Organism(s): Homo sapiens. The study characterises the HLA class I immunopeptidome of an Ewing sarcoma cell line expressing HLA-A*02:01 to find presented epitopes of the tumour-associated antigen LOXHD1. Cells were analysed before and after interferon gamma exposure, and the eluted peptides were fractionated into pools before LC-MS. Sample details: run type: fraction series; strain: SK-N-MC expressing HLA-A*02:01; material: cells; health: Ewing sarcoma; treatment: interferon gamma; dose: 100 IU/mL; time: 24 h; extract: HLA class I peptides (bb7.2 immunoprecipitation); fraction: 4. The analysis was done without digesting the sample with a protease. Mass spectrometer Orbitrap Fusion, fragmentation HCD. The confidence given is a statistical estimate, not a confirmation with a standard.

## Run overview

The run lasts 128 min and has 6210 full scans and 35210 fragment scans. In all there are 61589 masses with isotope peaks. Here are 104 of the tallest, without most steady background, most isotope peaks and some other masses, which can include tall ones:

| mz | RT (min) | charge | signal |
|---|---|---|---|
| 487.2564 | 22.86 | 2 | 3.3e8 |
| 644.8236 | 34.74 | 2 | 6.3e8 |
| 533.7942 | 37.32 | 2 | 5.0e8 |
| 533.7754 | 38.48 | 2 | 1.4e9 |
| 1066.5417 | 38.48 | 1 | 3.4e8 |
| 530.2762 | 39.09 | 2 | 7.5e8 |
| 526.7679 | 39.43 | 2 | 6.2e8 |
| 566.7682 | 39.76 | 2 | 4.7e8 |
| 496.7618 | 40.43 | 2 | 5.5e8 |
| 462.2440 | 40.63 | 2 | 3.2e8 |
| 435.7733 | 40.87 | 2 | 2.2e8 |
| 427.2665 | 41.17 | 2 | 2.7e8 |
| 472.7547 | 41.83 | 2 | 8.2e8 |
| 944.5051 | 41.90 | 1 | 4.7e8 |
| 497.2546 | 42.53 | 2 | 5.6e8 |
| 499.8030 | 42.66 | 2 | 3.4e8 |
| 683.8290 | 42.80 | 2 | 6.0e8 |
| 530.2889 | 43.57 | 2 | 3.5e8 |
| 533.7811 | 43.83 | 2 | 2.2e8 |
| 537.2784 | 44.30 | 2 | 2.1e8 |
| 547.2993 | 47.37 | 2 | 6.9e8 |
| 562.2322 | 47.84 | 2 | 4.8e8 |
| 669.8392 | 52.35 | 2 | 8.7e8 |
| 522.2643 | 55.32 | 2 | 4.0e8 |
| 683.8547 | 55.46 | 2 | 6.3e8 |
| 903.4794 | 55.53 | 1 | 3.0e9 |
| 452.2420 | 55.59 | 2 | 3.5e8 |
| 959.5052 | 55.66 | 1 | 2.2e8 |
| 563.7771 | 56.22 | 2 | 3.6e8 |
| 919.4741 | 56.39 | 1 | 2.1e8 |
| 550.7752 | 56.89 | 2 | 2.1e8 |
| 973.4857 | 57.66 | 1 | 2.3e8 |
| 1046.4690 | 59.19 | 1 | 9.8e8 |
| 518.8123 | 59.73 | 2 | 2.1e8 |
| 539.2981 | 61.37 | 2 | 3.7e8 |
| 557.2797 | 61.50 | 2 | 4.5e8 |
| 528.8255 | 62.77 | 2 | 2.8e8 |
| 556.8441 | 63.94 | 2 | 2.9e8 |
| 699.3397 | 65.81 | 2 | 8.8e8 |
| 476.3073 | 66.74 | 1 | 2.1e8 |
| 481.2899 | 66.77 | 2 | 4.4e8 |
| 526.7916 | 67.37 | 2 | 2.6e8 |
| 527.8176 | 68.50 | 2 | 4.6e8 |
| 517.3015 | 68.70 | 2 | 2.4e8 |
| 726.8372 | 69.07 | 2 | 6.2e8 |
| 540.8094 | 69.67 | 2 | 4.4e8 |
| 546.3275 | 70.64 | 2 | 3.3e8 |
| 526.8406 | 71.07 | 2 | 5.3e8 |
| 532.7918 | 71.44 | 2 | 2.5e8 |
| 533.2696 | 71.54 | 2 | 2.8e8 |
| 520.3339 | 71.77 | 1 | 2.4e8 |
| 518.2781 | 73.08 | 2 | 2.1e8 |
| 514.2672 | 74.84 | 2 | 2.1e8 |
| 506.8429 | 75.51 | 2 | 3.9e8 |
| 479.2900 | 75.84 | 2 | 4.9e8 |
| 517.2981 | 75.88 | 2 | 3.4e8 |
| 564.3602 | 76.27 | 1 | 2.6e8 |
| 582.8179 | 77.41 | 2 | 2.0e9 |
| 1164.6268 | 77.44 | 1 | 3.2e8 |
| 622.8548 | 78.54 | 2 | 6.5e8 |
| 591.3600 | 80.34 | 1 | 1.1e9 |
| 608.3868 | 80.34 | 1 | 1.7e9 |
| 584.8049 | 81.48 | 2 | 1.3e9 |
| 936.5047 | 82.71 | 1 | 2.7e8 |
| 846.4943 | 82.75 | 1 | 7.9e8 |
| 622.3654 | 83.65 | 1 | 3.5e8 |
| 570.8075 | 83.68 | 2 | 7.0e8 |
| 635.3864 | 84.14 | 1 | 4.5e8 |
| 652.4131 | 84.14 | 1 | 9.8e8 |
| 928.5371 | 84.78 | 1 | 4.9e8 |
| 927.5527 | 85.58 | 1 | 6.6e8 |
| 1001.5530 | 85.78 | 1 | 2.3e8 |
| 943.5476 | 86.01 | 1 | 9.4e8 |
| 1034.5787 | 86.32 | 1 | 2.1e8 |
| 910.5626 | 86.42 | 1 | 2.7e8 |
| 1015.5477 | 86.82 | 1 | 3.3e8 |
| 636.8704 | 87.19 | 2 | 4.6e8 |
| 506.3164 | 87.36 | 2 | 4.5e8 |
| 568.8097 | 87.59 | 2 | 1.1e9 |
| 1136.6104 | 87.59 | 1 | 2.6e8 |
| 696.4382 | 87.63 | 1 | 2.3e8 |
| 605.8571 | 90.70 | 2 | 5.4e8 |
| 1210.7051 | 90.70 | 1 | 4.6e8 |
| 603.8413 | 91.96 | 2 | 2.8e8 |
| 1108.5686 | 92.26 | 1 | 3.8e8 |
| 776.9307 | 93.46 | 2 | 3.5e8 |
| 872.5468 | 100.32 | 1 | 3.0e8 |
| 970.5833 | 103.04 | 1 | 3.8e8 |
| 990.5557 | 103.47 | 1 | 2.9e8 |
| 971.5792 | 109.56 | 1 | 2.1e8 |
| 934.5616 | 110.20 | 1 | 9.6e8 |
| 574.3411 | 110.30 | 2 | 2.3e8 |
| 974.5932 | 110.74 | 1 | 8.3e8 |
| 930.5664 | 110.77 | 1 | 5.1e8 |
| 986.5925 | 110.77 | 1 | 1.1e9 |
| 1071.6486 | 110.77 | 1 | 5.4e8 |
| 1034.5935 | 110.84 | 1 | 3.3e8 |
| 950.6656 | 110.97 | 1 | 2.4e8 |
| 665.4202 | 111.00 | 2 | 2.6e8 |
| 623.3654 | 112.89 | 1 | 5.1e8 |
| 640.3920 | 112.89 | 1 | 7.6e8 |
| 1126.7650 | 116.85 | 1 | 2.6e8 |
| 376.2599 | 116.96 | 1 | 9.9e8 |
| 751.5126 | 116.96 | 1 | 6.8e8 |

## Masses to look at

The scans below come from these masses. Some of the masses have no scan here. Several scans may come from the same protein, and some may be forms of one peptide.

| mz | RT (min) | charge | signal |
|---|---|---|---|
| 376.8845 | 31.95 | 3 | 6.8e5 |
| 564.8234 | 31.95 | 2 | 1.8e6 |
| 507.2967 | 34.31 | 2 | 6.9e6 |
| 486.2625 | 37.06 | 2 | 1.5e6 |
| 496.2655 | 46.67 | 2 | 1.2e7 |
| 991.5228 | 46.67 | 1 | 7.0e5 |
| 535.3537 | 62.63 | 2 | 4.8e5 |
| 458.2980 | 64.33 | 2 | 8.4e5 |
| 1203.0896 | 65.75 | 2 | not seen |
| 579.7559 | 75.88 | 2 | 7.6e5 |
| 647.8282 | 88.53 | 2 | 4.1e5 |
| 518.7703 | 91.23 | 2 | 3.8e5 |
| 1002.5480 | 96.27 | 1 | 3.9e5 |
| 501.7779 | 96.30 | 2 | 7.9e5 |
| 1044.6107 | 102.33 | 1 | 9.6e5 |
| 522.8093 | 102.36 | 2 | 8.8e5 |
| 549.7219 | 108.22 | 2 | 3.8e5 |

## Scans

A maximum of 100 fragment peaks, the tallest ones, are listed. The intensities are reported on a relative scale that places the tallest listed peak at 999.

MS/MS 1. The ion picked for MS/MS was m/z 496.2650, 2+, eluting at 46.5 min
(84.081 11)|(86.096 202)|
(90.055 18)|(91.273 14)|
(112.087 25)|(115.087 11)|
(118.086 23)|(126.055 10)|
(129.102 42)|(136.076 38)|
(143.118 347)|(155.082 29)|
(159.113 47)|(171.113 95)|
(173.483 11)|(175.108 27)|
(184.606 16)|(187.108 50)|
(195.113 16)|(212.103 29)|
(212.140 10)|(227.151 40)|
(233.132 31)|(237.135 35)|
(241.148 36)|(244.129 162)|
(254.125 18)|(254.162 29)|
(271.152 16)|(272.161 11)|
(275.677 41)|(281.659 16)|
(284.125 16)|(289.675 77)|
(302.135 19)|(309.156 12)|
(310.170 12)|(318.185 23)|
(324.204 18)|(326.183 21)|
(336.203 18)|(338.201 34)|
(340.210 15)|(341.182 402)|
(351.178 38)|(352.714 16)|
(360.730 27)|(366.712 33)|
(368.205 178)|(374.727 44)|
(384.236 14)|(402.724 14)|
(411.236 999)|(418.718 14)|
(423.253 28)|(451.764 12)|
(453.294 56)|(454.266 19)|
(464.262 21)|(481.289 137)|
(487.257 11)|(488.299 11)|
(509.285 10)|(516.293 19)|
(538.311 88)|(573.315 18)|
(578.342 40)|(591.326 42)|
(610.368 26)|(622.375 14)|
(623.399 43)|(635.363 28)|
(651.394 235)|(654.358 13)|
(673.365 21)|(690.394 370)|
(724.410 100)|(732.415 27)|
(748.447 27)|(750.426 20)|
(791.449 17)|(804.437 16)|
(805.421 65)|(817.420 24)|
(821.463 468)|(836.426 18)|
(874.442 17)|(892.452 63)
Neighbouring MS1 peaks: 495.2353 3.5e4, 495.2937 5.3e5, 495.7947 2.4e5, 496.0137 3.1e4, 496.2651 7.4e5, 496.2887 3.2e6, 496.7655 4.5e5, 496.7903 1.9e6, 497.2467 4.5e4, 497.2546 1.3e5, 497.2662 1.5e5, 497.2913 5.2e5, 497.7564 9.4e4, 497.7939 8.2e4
Putative peptide: VSDPRVYGV (strong, 90%)
Peaks accounted for: {"y1": 118.086, "y2": 175.108, "y6": 690.394, "y7": 805.421, "y8": 892.452, "b2": 187.108, "b3": 302.135, "b6": 654.358, "b7": 817.420, "b8": 874.442, "y6-NH3": 673.365, "b3-H2O": 284.125, "a2": 159.113, "p-H2O++": 487.257, "R-NH3 immonium": 112.087, "Y immonium": 136.076}
Probable co-eluting peptide: GLPNRLPPGA/2 at m/z 496.29, with y1 90.055, b2 171.113, y3 244.129, y4 341.182, y5 454.266, b5 538.311, y6 610.368, b6 651.394, y7 724.410, b7 748.447, y8 821.463

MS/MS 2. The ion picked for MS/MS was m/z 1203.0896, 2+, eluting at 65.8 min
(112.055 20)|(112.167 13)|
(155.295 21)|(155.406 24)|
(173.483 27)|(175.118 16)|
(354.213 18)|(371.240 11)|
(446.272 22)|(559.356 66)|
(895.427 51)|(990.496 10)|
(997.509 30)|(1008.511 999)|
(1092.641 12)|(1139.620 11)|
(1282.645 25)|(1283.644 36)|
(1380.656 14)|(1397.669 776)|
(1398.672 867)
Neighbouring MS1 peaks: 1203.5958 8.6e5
Putative peptide: not identified

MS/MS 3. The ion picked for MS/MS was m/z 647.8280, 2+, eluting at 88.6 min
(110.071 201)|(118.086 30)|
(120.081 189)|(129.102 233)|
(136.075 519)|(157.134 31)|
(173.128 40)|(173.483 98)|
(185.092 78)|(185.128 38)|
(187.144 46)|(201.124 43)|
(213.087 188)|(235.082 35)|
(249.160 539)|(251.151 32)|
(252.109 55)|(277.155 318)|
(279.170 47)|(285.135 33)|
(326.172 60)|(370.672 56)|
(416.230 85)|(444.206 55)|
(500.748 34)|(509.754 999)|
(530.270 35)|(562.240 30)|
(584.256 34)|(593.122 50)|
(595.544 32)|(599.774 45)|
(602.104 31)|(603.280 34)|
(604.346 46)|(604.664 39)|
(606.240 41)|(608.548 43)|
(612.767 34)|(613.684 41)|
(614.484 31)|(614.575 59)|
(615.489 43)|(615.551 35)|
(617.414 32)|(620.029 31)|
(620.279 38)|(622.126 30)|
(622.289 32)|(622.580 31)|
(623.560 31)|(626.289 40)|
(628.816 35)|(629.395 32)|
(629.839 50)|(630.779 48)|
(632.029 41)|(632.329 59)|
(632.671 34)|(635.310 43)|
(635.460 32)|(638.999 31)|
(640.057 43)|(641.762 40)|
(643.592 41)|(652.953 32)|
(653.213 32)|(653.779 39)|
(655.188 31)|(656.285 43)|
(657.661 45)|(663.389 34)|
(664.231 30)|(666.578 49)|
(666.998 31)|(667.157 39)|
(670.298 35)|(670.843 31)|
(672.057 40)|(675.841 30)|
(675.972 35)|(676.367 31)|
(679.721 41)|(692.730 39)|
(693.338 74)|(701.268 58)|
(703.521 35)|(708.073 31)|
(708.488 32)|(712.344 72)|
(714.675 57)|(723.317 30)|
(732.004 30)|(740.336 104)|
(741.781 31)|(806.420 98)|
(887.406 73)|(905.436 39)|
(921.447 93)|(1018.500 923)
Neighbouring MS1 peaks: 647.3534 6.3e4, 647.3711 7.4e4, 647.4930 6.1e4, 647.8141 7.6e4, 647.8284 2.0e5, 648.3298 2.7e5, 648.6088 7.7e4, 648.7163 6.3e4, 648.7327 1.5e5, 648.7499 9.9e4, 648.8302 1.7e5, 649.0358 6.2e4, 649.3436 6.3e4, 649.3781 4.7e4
Putative peptide: YIPDLYNHFL (very strong, 99%)
Peaks accounted for: {"y2": 279.170, "y3": 416.230, "y4": 530.270, "y5": 693.338, "y6": 806.420, "y7": 921.447, "y8": 1018.500, "y8++": 509.754, "b2": 277.155, "y8-H2O++": 500.748, "a2": 249.160, "int(PD-CO)": 185.092, "int(PD)": 213.087, "int(NH)": 252.109, "int(HF)": 285.135, "int(IPD)": 326.172, "int(YNHF)": 562.240, "int(PDLYN)": 603.280, "int(PDLYNH)": 740.336, "H immonium": 110.071, "F immonium": 120.081, "Y immonium": 136.075}

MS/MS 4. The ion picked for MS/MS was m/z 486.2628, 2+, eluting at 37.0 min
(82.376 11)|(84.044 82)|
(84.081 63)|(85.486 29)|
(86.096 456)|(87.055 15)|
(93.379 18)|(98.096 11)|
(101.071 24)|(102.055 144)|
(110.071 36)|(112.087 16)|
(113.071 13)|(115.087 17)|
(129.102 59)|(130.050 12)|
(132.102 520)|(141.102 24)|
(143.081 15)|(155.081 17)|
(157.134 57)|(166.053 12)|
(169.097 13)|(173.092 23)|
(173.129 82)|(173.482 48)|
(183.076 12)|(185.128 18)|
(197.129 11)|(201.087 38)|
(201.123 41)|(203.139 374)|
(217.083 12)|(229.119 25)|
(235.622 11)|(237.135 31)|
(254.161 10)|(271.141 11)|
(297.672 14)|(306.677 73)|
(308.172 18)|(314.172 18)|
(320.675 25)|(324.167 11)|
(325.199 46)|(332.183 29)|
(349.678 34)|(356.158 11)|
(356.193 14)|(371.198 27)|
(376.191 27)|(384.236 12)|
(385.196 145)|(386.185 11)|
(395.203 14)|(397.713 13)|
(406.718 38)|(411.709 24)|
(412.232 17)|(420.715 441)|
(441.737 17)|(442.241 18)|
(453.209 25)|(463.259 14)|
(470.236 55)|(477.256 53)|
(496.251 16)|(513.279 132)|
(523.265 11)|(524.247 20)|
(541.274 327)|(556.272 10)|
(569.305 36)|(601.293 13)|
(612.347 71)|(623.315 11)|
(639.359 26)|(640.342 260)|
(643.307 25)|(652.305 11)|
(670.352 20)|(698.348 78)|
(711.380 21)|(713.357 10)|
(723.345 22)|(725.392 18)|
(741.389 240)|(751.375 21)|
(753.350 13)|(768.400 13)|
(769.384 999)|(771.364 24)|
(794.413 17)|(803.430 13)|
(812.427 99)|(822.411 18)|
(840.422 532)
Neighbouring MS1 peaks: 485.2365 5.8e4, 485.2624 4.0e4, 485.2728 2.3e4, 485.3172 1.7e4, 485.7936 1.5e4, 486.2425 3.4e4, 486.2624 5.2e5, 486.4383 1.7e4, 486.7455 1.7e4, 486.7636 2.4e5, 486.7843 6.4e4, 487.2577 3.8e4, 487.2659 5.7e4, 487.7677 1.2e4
Putative peptide: APRSEVEAL (strong, 95%)
Peaks accounted for: {"y1": 132.102, "y2": 203.139, "y3": 332.183, "y7": 803.430, "b2": 169.097, "b3": 325.199, "b4": 412.232, "b5": 541.274, "b5++": 271.141, "b6": 640.342, "b6++": 320.675, "b7": 769.384, "b7++": 385.196, "b8": 840.422, "b8++": 420.715, "y2-H2O": 185.128, "y3-H2O": 314.172, "y8-H2O++": 441.737, "b3-NH3": 308.172, "b4-NH3": 395.203, "b5-H2O": 523.265, "b5-NH3": 524.247, "b6-NH3": 623.315, "b7-H2O": 751.375, "b7-H2O++": 376.191, "b8-H2O": 822.411, "b8-H2O++": 411.709, "a2": 141.102, "a4": 384.236, "a5": 513.279, "a6": 612.347, "a7": 741.389, "a8": 812.427, "p-H2O++": 477.256, "int(EA-CO)": 173.092, "int(EA-H2O)": 183.076, "int(EA)": 201.087, "int(EV-CO)": 201.123, "int(SE)": 217.083, "int(EV)": 229.119, "int(PR)": 254.161, "int(PRSE)": 470.236, "int(PRSEV)": 569.305, "int(PRSEVE)": 698.348, "E-H2O immonium": 84.044, "L/I immonium": 86.096, "E immonium": 102.055, "R-NH3 immonium": 112.087, "y8-H2O++ 13C": 442.241}

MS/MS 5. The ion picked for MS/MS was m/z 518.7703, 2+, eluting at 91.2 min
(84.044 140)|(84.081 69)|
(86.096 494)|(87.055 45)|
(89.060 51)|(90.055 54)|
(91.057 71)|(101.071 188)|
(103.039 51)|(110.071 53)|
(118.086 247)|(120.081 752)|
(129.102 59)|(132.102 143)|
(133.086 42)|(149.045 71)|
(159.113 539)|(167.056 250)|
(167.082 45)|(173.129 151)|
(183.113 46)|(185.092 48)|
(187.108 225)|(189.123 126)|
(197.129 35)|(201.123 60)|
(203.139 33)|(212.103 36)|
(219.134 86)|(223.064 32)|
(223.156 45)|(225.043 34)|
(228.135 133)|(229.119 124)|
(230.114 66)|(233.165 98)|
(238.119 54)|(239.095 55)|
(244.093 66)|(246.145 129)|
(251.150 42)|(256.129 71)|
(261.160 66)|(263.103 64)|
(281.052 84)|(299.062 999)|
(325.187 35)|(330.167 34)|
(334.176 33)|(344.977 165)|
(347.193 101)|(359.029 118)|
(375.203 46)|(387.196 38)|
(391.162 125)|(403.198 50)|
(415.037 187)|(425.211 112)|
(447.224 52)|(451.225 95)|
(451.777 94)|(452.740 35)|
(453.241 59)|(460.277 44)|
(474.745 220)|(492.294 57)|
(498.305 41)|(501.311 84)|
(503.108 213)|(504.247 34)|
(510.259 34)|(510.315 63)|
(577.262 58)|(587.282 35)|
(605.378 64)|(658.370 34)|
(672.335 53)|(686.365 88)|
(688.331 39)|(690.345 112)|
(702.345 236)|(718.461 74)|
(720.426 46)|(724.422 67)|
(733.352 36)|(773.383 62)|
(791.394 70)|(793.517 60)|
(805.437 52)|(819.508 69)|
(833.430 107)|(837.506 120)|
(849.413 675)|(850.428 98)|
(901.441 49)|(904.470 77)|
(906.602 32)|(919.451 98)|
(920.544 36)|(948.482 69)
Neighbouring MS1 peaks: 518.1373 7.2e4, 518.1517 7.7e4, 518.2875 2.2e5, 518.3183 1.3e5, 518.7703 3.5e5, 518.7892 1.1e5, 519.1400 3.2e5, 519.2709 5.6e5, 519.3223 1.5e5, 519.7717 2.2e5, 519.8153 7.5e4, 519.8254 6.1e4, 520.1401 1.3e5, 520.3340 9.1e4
Putative peptide: SVFDQLTQV (very strong, 99%)
Peaks accounted for: {"y1": 118.086, "y2": 246.145, "y3": 347.193, "y4": 460.277, "y7": 850.428, "b2": 187.108, "b3": 334.176, "b5": 577.262, "b6": 690.345, "b7": 791.394, "b8": 919.451, "y2-H2O": 228.135, "y2-NH3": 229.119, "y3-NH3": 330.167, "b6-H2O": 672.335, "b7-H2O": 773.383, "b8-H2O": 901.441, "a2": 159.113, "p-NH3++": 510.259, "int(FDQ)": 391.162, "int(FDQL)": 504.247, "Q-NH3 immonium": 84.044, "L/I immonium": 86.096, "Q immonium": 101.071, "F immonium": 120.081}
Probable co-eluting peptide: FLADPSAFVA/2 at m/z 519.27, with y1 90.055, y2 189.123, b2 261.160, b4 447.224, b7 702.345, b8 849.413, b9 948.482

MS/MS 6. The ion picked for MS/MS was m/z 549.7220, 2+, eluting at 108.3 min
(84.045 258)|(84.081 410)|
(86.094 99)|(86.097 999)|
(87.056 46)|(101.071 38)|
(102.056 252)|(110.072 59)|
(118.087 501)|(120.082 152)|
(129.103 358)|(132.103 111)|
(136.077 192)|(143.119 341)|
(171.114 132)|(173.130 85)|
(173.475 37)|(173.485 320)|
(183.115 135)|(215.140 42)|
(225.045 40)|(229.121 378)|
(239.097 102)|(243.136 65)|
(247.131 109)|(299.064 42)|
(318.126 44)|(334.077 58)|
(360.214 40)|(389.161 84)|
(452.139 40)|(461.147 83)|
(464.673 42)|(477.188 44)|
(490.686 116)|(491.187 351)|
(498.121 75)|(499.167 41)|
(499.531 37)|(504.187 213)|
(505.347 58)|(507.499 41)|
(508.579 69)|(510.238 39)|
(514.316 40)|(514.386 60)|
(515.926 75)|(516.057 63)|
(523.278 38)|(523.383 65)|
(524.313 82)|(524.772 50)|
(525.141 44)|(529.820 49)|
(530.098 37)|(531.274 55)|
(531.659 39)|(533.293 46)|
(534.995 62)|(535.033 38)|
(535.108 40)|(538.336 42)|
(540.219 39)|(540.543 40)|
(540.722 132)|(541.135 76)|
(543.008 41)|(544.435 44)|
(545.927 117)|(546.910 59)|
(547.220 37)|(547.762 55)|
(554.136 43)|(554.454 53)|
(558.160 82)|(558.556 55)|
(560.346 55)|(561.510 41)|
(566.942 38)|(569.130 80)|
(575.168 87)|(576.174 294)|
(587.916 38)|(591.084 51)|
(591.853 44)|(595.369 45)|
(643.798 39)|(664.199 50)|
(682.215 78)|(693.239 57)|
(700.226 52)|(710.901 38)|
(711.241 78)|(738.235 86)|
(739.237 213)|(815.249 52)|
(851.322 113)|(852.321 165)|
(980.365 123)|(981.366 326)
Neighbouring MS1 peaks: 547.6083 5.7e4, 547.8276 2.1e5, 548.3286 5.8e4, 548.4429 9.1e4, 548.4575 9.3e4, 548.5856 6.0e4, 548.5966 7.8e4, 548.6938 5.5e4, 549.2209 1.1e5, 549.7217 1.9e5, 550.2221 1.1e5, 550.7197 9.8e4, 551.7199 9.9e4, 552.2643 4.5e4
Putative peptide: none found

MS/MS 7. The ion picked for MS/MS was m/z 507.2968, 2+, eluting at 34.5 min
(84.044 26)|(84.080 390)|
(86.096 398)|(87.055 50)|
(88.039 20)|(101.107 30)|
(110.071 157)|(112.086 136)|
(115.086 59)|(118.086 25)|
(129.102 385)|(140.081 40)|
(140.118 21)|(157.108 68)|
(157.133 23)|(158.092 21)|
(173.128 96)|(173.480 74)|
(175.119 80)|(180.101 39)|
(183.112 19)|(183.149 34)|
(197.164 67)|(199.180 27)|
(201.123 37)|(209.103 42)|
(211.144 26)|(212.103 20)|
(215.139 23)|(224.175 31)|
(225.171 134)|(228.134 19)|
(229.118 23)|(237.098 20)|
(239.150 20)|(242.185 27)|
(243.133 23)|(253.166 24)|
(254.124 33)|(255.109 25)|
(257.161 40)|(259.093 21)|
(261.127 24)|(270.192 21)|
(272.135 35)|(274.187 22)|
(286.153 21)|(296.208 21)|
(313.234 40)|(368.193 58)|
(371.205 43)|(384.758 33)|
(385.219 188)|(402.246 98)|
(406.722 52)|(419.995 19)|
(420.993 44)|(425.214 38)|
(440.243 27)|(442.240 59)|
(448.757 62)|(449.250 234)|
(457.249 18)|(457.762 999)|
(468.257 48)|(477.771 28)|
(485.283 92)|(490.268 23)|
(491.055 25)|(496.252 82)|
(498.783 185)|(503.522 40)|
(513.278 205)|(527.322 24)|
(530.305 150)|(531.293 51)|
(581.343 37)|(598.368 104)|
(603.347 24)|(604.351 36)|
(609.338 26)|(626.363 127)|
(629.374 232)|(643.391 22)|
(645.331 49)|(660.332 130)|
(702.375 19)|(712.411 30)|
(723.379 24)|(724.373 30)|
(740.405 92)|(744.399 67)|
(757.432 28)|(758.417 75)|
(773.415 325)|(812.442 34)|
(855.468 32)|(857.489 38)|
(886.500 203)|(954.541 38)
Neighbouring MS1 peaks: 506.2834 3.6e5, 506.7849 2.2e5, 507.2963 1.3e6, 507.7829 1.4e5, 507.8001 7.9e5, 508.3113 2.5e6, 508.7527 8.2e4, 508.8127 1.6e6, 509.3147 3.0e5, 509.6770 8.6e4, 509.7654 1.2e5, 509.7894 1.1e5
Putative peptide: RLDGALNRV (weak, 50%) / RLDGAINRV (weak, 50%)
Leucine and isoleucine cannot be told apart here.
Peaks accounted for under the best match: {"y1": 118.086, "y2": 274.187, "y6": 629.374, "y7": 744.399, "y8": 857.489, "b2": 270.192, "b3": 385.219, "b4": 442.240, "b5": 513.278, "b6": 626.363, "b7": 740.405, "b8++": 448.757, "y2-NH3": 257.161, "y3-NH3": 371.205, "b2-NH3": 253.166, "b3-NH3": 368.193, "b4-NH3": 425.214, "b5-NH3": 496.252, "b6-NH3": 609.338, "b7-NH3": 723.379, "b8-NH3++": 440.243, "a5": 485.283, "a6": 598.368, "a7": 712.411, "p-NH3++": 498.783, "L/I immonium": 86.096, "N immonium": 87.055, "D immonium": 88.039, "R-NH3 immonium": 112.086}

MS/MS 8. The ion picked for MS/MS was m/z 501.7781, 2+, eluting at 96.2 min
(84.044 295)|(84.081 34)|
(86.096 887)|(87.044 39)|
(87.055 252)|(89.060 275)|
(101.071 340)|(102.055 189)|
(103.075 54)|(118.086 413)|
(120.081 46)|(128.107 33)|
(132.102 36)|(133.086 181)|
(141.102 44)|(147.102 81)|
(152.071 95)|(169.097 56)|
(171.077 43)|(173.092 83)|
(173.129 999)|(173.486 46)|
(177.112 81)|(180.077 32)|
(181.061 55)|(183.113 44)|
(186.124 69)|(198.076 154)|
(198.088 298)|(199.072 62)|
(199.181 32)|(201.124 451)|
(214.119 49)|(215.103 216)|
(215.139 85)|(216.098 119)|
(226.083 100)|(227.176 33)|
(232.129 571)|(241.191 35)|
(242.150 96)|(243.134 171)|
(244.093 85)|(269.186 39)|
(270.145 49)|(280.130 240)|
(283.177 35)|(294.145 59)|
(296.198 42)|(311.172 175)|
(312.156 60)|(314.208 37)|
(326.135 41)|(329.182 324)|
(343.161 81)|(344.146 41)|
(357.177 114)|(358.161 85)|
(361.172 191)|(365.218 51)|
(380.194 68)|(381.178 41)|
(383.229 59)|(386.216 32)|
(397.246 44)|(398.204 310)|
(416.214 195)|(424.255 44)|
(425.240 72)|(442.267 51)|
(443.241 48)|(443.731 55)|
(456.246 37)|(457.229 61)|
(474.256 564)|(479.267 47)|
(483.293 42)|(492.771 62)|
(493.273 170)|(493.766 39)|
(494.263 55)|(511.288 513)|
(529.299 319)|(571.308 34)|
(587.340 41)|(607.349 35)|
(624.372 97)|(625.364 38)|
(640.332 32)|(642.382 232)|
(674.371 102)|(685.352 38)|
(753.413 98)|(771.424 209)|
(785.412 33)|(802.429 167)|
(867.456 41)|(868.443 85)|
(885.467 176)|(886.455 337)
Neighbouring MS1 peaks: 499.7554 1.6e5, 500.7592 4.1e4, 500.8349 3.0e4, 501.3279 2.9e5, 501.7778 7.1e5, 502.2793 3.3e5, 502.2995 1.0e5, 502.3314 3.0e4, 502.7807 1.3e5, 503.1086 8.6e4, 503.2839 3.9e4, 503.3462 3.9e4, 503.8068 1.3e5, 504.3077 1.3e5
Putative peptide: SLQSILENV (very strong, 99%)
Peaks accounted for: {"y1": 118.086, "y2": 232.129, "y3": 361.172, "y4": 474.256, "y5": 587.340, "y6": 674.371, "y7": 802.429, "b2": 201.124, "b3": 329.182, "b4": 416.214, "b5": 529.299, "b6": 642.382, "b7": 771.424, "b8": 885.467, "y2-H2O": 214.119, "y2-NH3": 215.103, "y3-H2O": 343.161, "y3-NH3": 344.146, "y4-H2O": 456.246, "y4-NH3": 457.229, "b2-H2O": 183.113, "b3-H2O": 311.172, "b3-NH3": 312.156, "b4-H2O": 398.204, "b5-H2O": 511.288, "b6-H2O": 624.372, "b7-H2O": 753.413, "b8-H2O": 867.456, "b8-NH3": 868.443, "a2": 173.129, "p-H2O++": 492.771, "int(QS-H2O)": 198.088, "int(IL-CO)": 199.181, "int(LE-CO)": 215.139, "int(QS)": 216.098, "int(EN-H2O)": 226.083, "int(IL)": 227.176, "int(LQ)": 242.150, "int(LE)": 243.134, "int(EN)": 244.093, "int(SIL-H2O)": 296.198, "int(SIL)": 314.208, "int(LEN)": 357.177, "int(LQSI)": 442.267, "E-H2O immonium": 84.044, "L/I immonium": 86.096, "N immonium": 87.055, "Q immonium": 101.071, "E immonium": 102.055}

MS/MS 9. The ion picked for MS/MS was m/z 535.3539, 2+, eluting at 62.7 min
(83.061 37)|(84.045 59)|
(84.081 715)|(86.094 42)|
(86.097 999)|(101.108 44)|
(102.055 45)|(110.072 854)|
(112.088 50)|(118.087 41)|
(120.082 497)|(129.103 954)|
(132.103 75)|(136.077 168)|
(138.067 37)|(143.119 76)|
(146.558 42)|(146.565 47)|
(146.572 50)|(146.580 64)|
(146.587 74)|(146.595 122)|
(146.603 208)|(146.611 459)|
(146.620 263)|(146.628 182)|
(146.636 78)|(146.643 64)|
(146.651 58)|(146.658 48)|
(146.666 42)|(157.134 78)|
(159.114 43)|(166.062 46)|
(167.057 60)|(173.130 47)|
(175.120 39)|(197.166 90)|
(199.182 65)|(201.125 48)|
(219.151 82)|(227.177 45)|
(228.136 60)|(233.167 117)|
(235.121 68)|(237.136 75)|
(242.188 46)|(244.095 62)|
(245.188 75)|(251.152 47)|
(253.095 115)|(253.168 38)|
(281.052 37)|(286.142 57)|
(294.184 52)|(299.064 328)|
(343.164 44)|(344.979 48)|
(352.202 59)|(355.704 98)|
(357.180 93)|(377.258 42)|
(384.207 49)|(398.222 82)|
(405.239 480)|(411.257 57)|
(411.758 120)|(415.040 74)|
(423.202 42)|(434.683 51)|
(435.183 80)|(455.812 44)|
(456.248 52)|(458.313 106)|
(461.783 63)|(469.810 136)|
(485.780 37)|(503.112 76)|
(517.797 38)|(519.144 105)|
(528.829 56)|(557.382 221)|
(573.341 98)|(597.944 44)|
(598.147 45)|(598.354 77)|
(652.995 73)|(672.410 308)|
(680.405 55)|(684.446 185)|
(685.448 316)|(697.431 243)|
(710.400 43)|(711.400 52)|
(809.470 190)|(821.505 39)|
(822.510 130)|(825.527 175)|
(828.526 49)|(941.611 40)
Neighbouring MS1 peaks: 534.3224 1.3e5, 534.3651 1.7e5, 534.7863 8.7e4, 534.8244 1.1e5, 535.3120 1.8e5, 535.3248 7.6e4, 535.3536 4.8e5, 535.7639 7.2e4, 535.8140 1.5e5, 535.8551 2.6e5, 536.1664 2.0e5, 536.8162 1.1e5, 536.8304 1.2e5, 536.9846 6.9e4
Putative peptide: KLLNEVKIL (very strong, 99%)
Peaks accounted for: {"y1": 132.103, "y2": 245.188, "y7": 828.526, "y8": 941.611, "b2": 242.188, "b6": 697.431, "b7": 825.527, "b8++": 469.810, "y2-H2O": 227.177, "b6-NH3": 680.405, "a1": 101.108, "E-H2O immonium": 84.045, "K-NH3 immonium": 84.081, "L/I immonium": 86.097, "E immonium": 102.055}

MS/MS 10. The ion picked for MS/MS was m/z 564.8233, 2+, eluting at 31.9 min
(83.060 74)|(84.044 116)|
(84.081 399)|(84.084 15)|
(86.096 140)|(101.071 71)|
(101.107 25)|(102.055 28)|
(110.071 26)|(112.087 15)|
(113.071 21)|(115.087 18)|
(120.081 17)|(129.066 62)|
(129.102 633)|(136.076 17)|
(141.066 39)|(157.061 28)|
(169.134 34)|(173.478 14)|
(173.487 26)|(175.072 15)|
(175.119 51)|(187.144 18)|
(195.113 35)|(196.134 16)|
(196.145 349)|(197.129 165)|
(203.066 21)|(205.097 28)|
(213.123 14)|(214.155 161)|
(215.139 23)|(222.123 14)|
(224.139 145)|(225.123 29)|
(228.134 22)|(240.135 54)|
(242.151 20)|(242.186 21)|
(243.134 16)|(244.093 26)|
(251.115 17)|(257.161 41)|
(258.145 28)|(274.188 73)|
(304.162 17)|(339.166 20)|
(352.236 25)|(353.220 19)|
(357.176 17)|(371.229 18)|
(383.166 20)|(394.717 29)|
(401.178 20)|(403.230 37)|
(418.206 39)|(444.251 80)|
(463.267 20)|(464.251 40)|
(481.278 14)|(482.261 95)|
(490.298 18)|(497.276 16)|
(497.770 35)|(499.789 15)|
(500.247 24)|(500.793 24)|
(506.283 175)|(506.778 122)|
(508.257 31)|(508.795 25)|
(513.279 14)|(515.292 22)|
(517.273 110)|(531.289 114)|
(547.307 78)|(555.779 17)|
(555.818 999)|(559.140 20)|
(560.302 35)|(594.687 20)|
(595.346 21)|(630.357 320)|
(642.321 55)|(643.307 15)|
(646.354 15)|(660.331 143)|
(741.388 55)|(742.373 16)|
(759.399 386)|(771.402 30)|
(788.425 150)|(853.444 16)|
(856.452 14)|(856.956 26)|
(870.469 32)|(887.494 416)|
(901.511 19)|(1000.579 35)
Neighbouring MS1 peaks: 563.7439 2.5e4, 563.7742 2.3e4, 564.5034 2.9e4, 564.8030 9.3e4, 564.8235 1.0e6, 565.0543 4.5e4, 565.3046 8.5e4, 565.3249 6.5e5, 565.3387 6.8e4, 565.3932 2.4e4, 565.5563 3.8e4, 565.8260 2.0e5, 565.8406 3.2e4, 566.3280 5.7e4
Putative peptide: QLKELNERV (very strong, 99%)
Peaks accounted for: {"y2": 274.188, "y3": 403.230, "y4": 517.273, "y5": 630.357, "y6": 759.399, "y7": 887.494, "y7++": 444.251, "y8": 1000.579, "y8++": 500.793, "b2": 242.151, "b8++": 506.283, "y2-NH3": 257.161, "y4-NH3": 500.247, "y6-H2O": 741.388, "y6-NH3": 742.373, "y7-NH3": 870.469, "b2-H2O": 224.139, "b2-NH3": 225.123, "b3-H2O": 352.236, "b3-NH3": 353.220, "b4-H2O": 481.278, "b4-NH3": 482.261, "b5-NH3": 595.346, "b8-H2O++": 497.276, "b8-NH3++": 497.770, "a1": 101.071, "a2": 214.155, "p-H2O++": 555.818, "int(EL-CO)": 215.139, "int(LN)": 228.134, "int(KE-H2O)": 240.135, "int(LK)": 242.186, "int(EL)": 243.134, "int(NE)": 244.093, "int(KE)": 258.145, "int(ELN-H2O)": 339.166, "int(ELN)": 357.176, "int(LKE)": 371.229, "int(LNER)": 513.279, "E-H2O immonium": 84.044, "K-NH3 immonium": 84.081, "L/I immonium": 86.096, "K immonium": 101.107, "E immonium": 102.055, "R-NH3 immonium": 112.087}

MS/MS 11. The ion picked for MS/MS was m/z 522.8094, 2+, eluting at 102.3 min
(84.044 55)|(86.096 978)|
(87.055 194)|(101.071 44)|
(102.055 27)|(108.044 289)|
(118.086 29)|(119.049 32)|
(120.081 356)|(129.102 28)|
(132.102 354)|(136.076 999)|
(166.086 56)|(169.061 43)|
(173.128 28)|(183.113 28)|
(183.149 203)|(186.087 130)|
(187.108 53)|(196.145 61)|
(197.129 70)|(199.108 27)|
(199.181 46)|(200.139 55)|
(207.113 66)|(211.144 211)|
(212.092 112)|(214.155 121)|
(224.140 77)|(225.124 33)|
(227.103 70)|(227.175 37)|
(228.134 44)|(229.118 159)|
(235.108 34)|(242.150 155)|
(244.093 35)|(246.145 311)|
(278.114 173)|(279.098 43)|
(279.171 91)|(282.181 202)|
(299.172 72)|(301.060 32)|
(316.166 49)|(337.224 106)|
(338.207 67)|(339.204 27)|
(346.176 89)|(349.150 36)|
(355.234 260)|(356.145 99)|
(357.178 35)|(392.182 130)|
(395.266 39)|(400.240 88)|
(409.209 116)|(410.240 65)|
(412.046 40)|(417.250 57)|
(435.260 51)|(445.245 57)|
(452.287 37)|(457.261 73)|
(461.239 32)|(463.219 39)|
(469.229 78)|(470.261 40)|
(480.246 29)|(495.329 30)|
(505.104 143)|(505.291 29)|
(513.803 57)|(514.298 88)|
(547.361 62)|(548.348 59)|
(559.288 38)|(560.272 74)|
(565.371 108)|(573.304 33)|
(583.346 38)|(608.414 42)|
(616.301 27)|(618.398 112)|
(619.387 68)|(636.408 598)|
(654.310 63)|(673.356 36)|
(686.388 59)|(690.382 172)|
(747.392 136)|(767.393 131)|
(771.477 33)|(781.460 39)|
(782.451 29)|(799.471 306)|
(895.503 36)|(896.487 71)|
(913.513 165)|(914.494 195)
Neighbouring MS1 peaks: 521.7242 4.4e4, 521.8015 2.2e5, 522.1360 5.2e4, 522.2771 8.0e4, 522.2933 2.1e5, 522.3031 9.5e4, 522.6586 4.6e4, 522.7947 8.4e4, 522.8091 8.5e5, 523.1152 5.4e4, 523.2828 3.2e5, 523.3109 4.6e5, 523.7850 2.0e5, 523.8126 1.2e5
Putative peptide: QLLPLAYNL (very strong, 99%)
Peaks accounted for: {"y1": 132.102, "y2": 246.145, "y3": 409.209, "y4": 480.246, "y6": 690.382, "b2": 242.150, "b3": 355.234, "b4": 452.287, "b5": 565.371, "b6": 636.408, "b7": 799.471, "b8": 913.513, "y2-H2O": 228.134, "y2-NH3": 229.118, "y3-NH3": 392.182, "y4-NH3": 463.219, "y6-NH3": 673.356, "b2-H2O": 224.140, "b2-NH3": 225.124, "b3-H2O": 337.224, "b3-NH3": 338.207, "b4-NH3": 435.260, "b5-H2O": 547.361, "b5-NH3": 548.348, "b6-H2O": 618.398, "b6-NH3": 619.387, "b7-H2O": 781.460, "b7-NH3": 782.451, "b8-H2O": 895.503, "b8-NH3": 896.487, "a1": 101.071, "a2": 214.155, "a6": 608.414, "a7": 771.477, "p-H2O++": 513.803, "p-NH3++": 514.298, "int(LP-CO)": 183.149, "int(LL-CO)": 199.181, "int(AY-CO)": 207.113, "int(LP)": 211.144, "int(LL)": 227.175, "int(AY)": 235.108, "int(YN)": 278.114, "int(PLA)": 282.181, "int(AYN)": 349.150, "int(LPLA)": 395.266, "int(PLAY)": 445.245, "int(PLAYN)": 559.288, "Q-NH3 immonium": 84.044, "L/I immonium": 86.096, "N immonium": 87.055, "Y immonium": 136.076}
Probable co-eluting peptide: GQLPEELFL/2 at m/z 523.28, with b2 186.087, y2 279.171, b3 299.172, b6 654.310, y6 747.392, b7 767.393

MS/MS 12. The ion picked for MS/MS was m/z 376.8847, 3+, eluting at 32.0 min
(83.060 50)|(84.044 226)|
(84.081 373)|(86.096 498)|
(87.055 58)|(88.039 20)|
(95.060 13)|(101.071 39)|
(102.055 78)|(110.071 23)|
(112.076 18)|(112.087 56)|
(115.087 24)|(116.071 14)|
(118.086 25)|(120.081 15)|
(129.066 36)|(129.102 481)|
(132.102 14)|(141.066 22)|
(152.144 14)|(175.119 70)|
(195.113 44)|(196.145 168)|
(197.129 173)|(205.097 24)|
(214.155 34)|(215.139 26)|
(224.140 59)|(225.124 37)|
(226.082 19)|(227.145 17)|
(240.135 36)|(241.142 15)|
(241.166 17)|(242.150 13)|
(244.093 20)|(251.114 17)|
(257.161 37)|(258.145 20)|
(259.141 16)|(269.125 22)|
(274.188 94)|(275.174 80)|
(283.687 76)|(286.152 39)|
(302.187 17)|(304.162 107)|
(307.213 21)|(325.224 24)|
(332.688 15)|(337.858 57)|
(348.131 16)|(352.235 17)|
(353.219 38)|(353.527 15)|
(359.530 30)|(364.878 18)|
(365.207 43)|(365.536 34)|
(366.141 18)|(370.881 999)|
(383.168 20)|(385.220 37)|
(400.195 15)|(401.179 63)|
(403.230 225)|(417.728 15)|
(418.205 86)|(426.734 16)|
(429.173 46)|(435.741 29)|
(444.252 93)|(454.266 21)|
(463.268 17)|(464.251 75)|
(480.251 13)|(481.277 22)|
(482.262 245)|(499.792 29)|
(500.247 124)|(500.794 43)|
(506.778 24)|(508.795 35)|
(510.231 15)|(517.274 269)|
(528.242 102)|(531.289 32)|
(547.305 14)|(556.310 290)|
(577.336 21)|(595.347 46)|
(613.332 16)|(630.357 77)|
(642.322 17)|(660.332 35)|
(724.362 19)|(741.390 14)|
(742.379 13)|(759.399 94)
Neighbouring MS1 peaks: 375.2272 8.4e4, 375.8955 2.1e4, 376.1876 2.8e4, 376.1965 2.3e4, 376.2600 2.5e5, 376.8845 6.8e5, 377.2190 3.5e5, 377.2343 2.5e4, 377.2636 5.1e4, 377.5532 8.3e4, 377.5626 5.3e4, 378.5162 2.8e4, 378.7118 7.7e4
The same neutral mass as scan 10, in a different charge state and at about the same time. Shared peaks include that scan's b2, y2, y3, y4, y5, y6, y7++ and y8++.
Putative peptide: QLKELNERV (very strong, 99%)
Peaks accounted for: {"y1": 118.086, "y2": 274.188, "y3": 403.230, "y4": 517.274, "y4++": 259.141, "y5": 630.357, "y6": 759.399, "y7++": 444.252, "y8++": 500.794, "b2": 242.150, "y2-NH3": 257.161, "y3-H2O": 385.220, "y4-NH3": 500.247, "y5-NH3": 613.332, "y6-H2O": 741.390, "y6-NH3": 742.379, "y7-NH3++": 435.741, "b2-H2O": 224.140, "b2-NH3": 225.124, "b3-H2O": 352.235, "b3-NH3": 353.219, "b4-H2O": 481.277, "b4-NH3": 482.262, "b4-H2O++": 241.142, "b5-NH3": 595.347, "a1": 101.071, "a2": 214.155, "p-H2O+++": 370.881, "int(NE-H2O)": 226.082, "int(KE-H2O)": 240.135, "int(NE)": 244.093, "int(KE)": 258.145, "int(ER)": 286.152, "int(NER)": 400.195, "E-H2O immonium": 84.044, "K-NH3 immonium": 84.081, "L/I immonium": 86.096, "N immonium": 87.055, "E immonium": 102.055, "R-NH3 immonium": 112.087}

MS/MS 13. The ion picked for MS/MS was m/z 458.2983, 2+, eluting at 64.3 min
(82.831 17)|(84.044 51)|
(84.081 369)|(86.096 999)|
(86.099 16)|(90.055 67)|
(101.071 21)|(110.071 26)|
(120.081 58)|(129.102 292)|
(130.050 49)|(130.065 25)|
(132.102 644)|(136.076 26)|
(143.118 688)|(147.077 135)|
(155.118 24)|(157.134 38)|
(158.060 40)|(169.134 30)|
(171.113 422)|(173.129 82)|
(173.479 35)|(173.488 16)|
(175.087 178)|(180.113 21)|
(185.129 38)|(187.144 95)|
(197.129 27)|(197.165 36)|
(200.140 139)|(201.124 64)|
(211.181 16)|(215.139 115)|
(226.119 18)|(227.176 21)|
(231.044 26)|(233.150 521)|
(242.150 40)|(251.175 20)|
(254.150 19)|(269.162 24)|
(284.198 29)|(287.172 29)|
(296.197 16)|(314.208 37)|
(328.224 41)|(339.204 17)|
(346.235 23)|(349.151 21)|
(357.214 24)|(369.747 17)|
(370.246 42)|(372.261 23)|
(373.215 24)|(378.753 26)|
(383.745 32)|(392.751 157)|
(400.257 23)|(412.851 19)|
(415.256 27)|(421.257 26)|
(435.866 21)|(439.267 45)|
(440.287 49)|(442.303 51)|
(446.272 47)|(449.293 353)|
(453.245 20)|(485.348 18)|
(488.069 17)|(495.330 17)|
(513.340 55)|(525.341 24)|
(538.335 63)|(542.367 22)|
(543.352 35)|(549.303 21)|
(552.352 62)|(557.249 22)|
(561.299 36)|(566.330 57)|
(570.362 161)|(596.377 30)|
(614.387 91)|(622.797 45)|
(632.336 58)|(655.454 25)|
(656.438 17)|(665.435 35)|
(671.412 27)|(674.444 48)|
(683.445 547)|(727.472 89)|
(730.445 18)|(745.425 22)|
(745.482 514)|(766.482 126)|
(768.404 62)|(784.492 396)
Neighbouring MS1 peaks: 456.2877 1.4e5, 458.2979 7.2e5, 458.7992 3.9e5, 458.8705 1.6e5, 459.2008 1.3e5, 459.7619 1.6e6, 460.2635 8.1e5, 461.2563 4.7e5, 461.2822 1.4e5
Putative peptide: AVAKSILTL (very strong, 99%)
Peaks accounted for: {"y1": 132.102, "y2": 233.150, "y3": 346.235, "y6": 674.444, "y7": 745.482, "b2": 171.113, "b3": 242.150, "b4": 370.246, "b6": 570.362, "b7": 683.445, "b8": 784.492, "b8++": 392.751, "y2-H2O": 215.139, "y3-H2O": 328.224, "y6-H2O": 656.438, "y7-H2O": 727.472, "b5-H2O": 439.267, "b6-H2O": 552.352, "b7-H2O": 665.435, "b8-H2O": 766.482, "b8-H2O++": 383.745, "a2": 143.118, "a6": 542.367, "a7": 655.454, "p-H2O++": 449.293, "int(SI-CO)": 173.129, "int(AK)": 200.140, "int(SI)": 201.124, "int(IL)": 227.176, "int(AKS-H2O)": 269.162, "int(AKS)": 287.172, "int(SIL-H2O)": 296.197, "int(SIL)": 314.208, "int(AKSI)": 400.257, "int(SILT)": 415.256, "int(KSIL)": 442.303, "K-NH3 immonium": 84.081, "L/I immonium": 86.096}

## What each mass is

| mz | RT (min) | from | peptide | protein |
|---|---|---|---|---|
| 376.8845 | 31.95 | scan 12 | QLKELNERV | CENPF |
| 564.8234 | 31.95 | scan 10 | QLKELNERV | CENPF |
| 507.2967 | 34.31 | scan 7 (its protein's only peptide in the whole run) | RLDGALNRV (I or L uncertain) | PHKA1 (or a close relative) (rests on one peptide) |
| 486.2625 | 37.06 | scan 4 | APRSEVEAL | RABGAP1 |
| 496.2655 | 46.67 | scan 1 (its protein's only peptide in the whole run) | VSDPRVYGV | CENPVL1 (or a close relative) (rests on one peptide) |
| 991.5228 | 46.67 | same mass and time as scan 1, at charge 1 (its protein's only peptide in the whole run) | VSDPRVYGV | CENPVL1 (or a close relative) (rests on one peptide) |
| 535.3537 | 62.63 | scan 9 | KLLNEVKIL | CENPF |
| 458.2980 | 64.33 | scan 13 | AVAKSILTL | SMG1 |
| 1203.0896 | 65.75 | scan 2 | unassigned | - |
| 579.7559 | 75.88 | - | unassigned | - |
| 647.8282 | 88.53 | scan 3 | YIPDLYNHFL | RABGAP1 |
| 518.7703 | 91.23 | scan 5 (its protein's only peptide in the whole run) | SVFDQLTQV | MAP2K4 (rests on one peptide) |
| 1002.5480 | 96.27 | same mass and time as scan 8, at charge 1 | SLQSILENV | SMG1 |
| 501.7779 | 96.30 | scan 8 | SLQSILENV | SMG1 |
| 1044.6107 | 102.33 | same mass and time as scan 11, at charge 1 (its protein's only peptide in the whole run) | QLLPLAYNL | HPF1 (or a close relative) (rests on one peptide) |
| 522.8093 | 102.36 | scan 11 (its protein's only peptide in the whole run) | QLLPLAYNL | HPF1 (or a close relative) (rests on one peptide) |
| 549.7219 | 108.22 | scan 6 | unassigned | - |

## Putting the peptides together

- Scans 3 and 4: 2 peptides of Rab GTPase-activating protein 1 (RABGAP1, Q9Y3P9). These scans cover residues 160-168 and 705-714 of its 1069 residues.
- Scans 8 and 13: 2 peptides of Serine/threonine-protein kinase SMG1 (SMG1, Q96Q15). These scans cover residues 279-287 and 1520-1528 of its 3661 residues.
- Scans 9, 10 and 12: 2 peptides of Centromere protein F (CENPF, P49454). These scans cover residues 1341-1349 and 2446-2454 of its 3114 residues.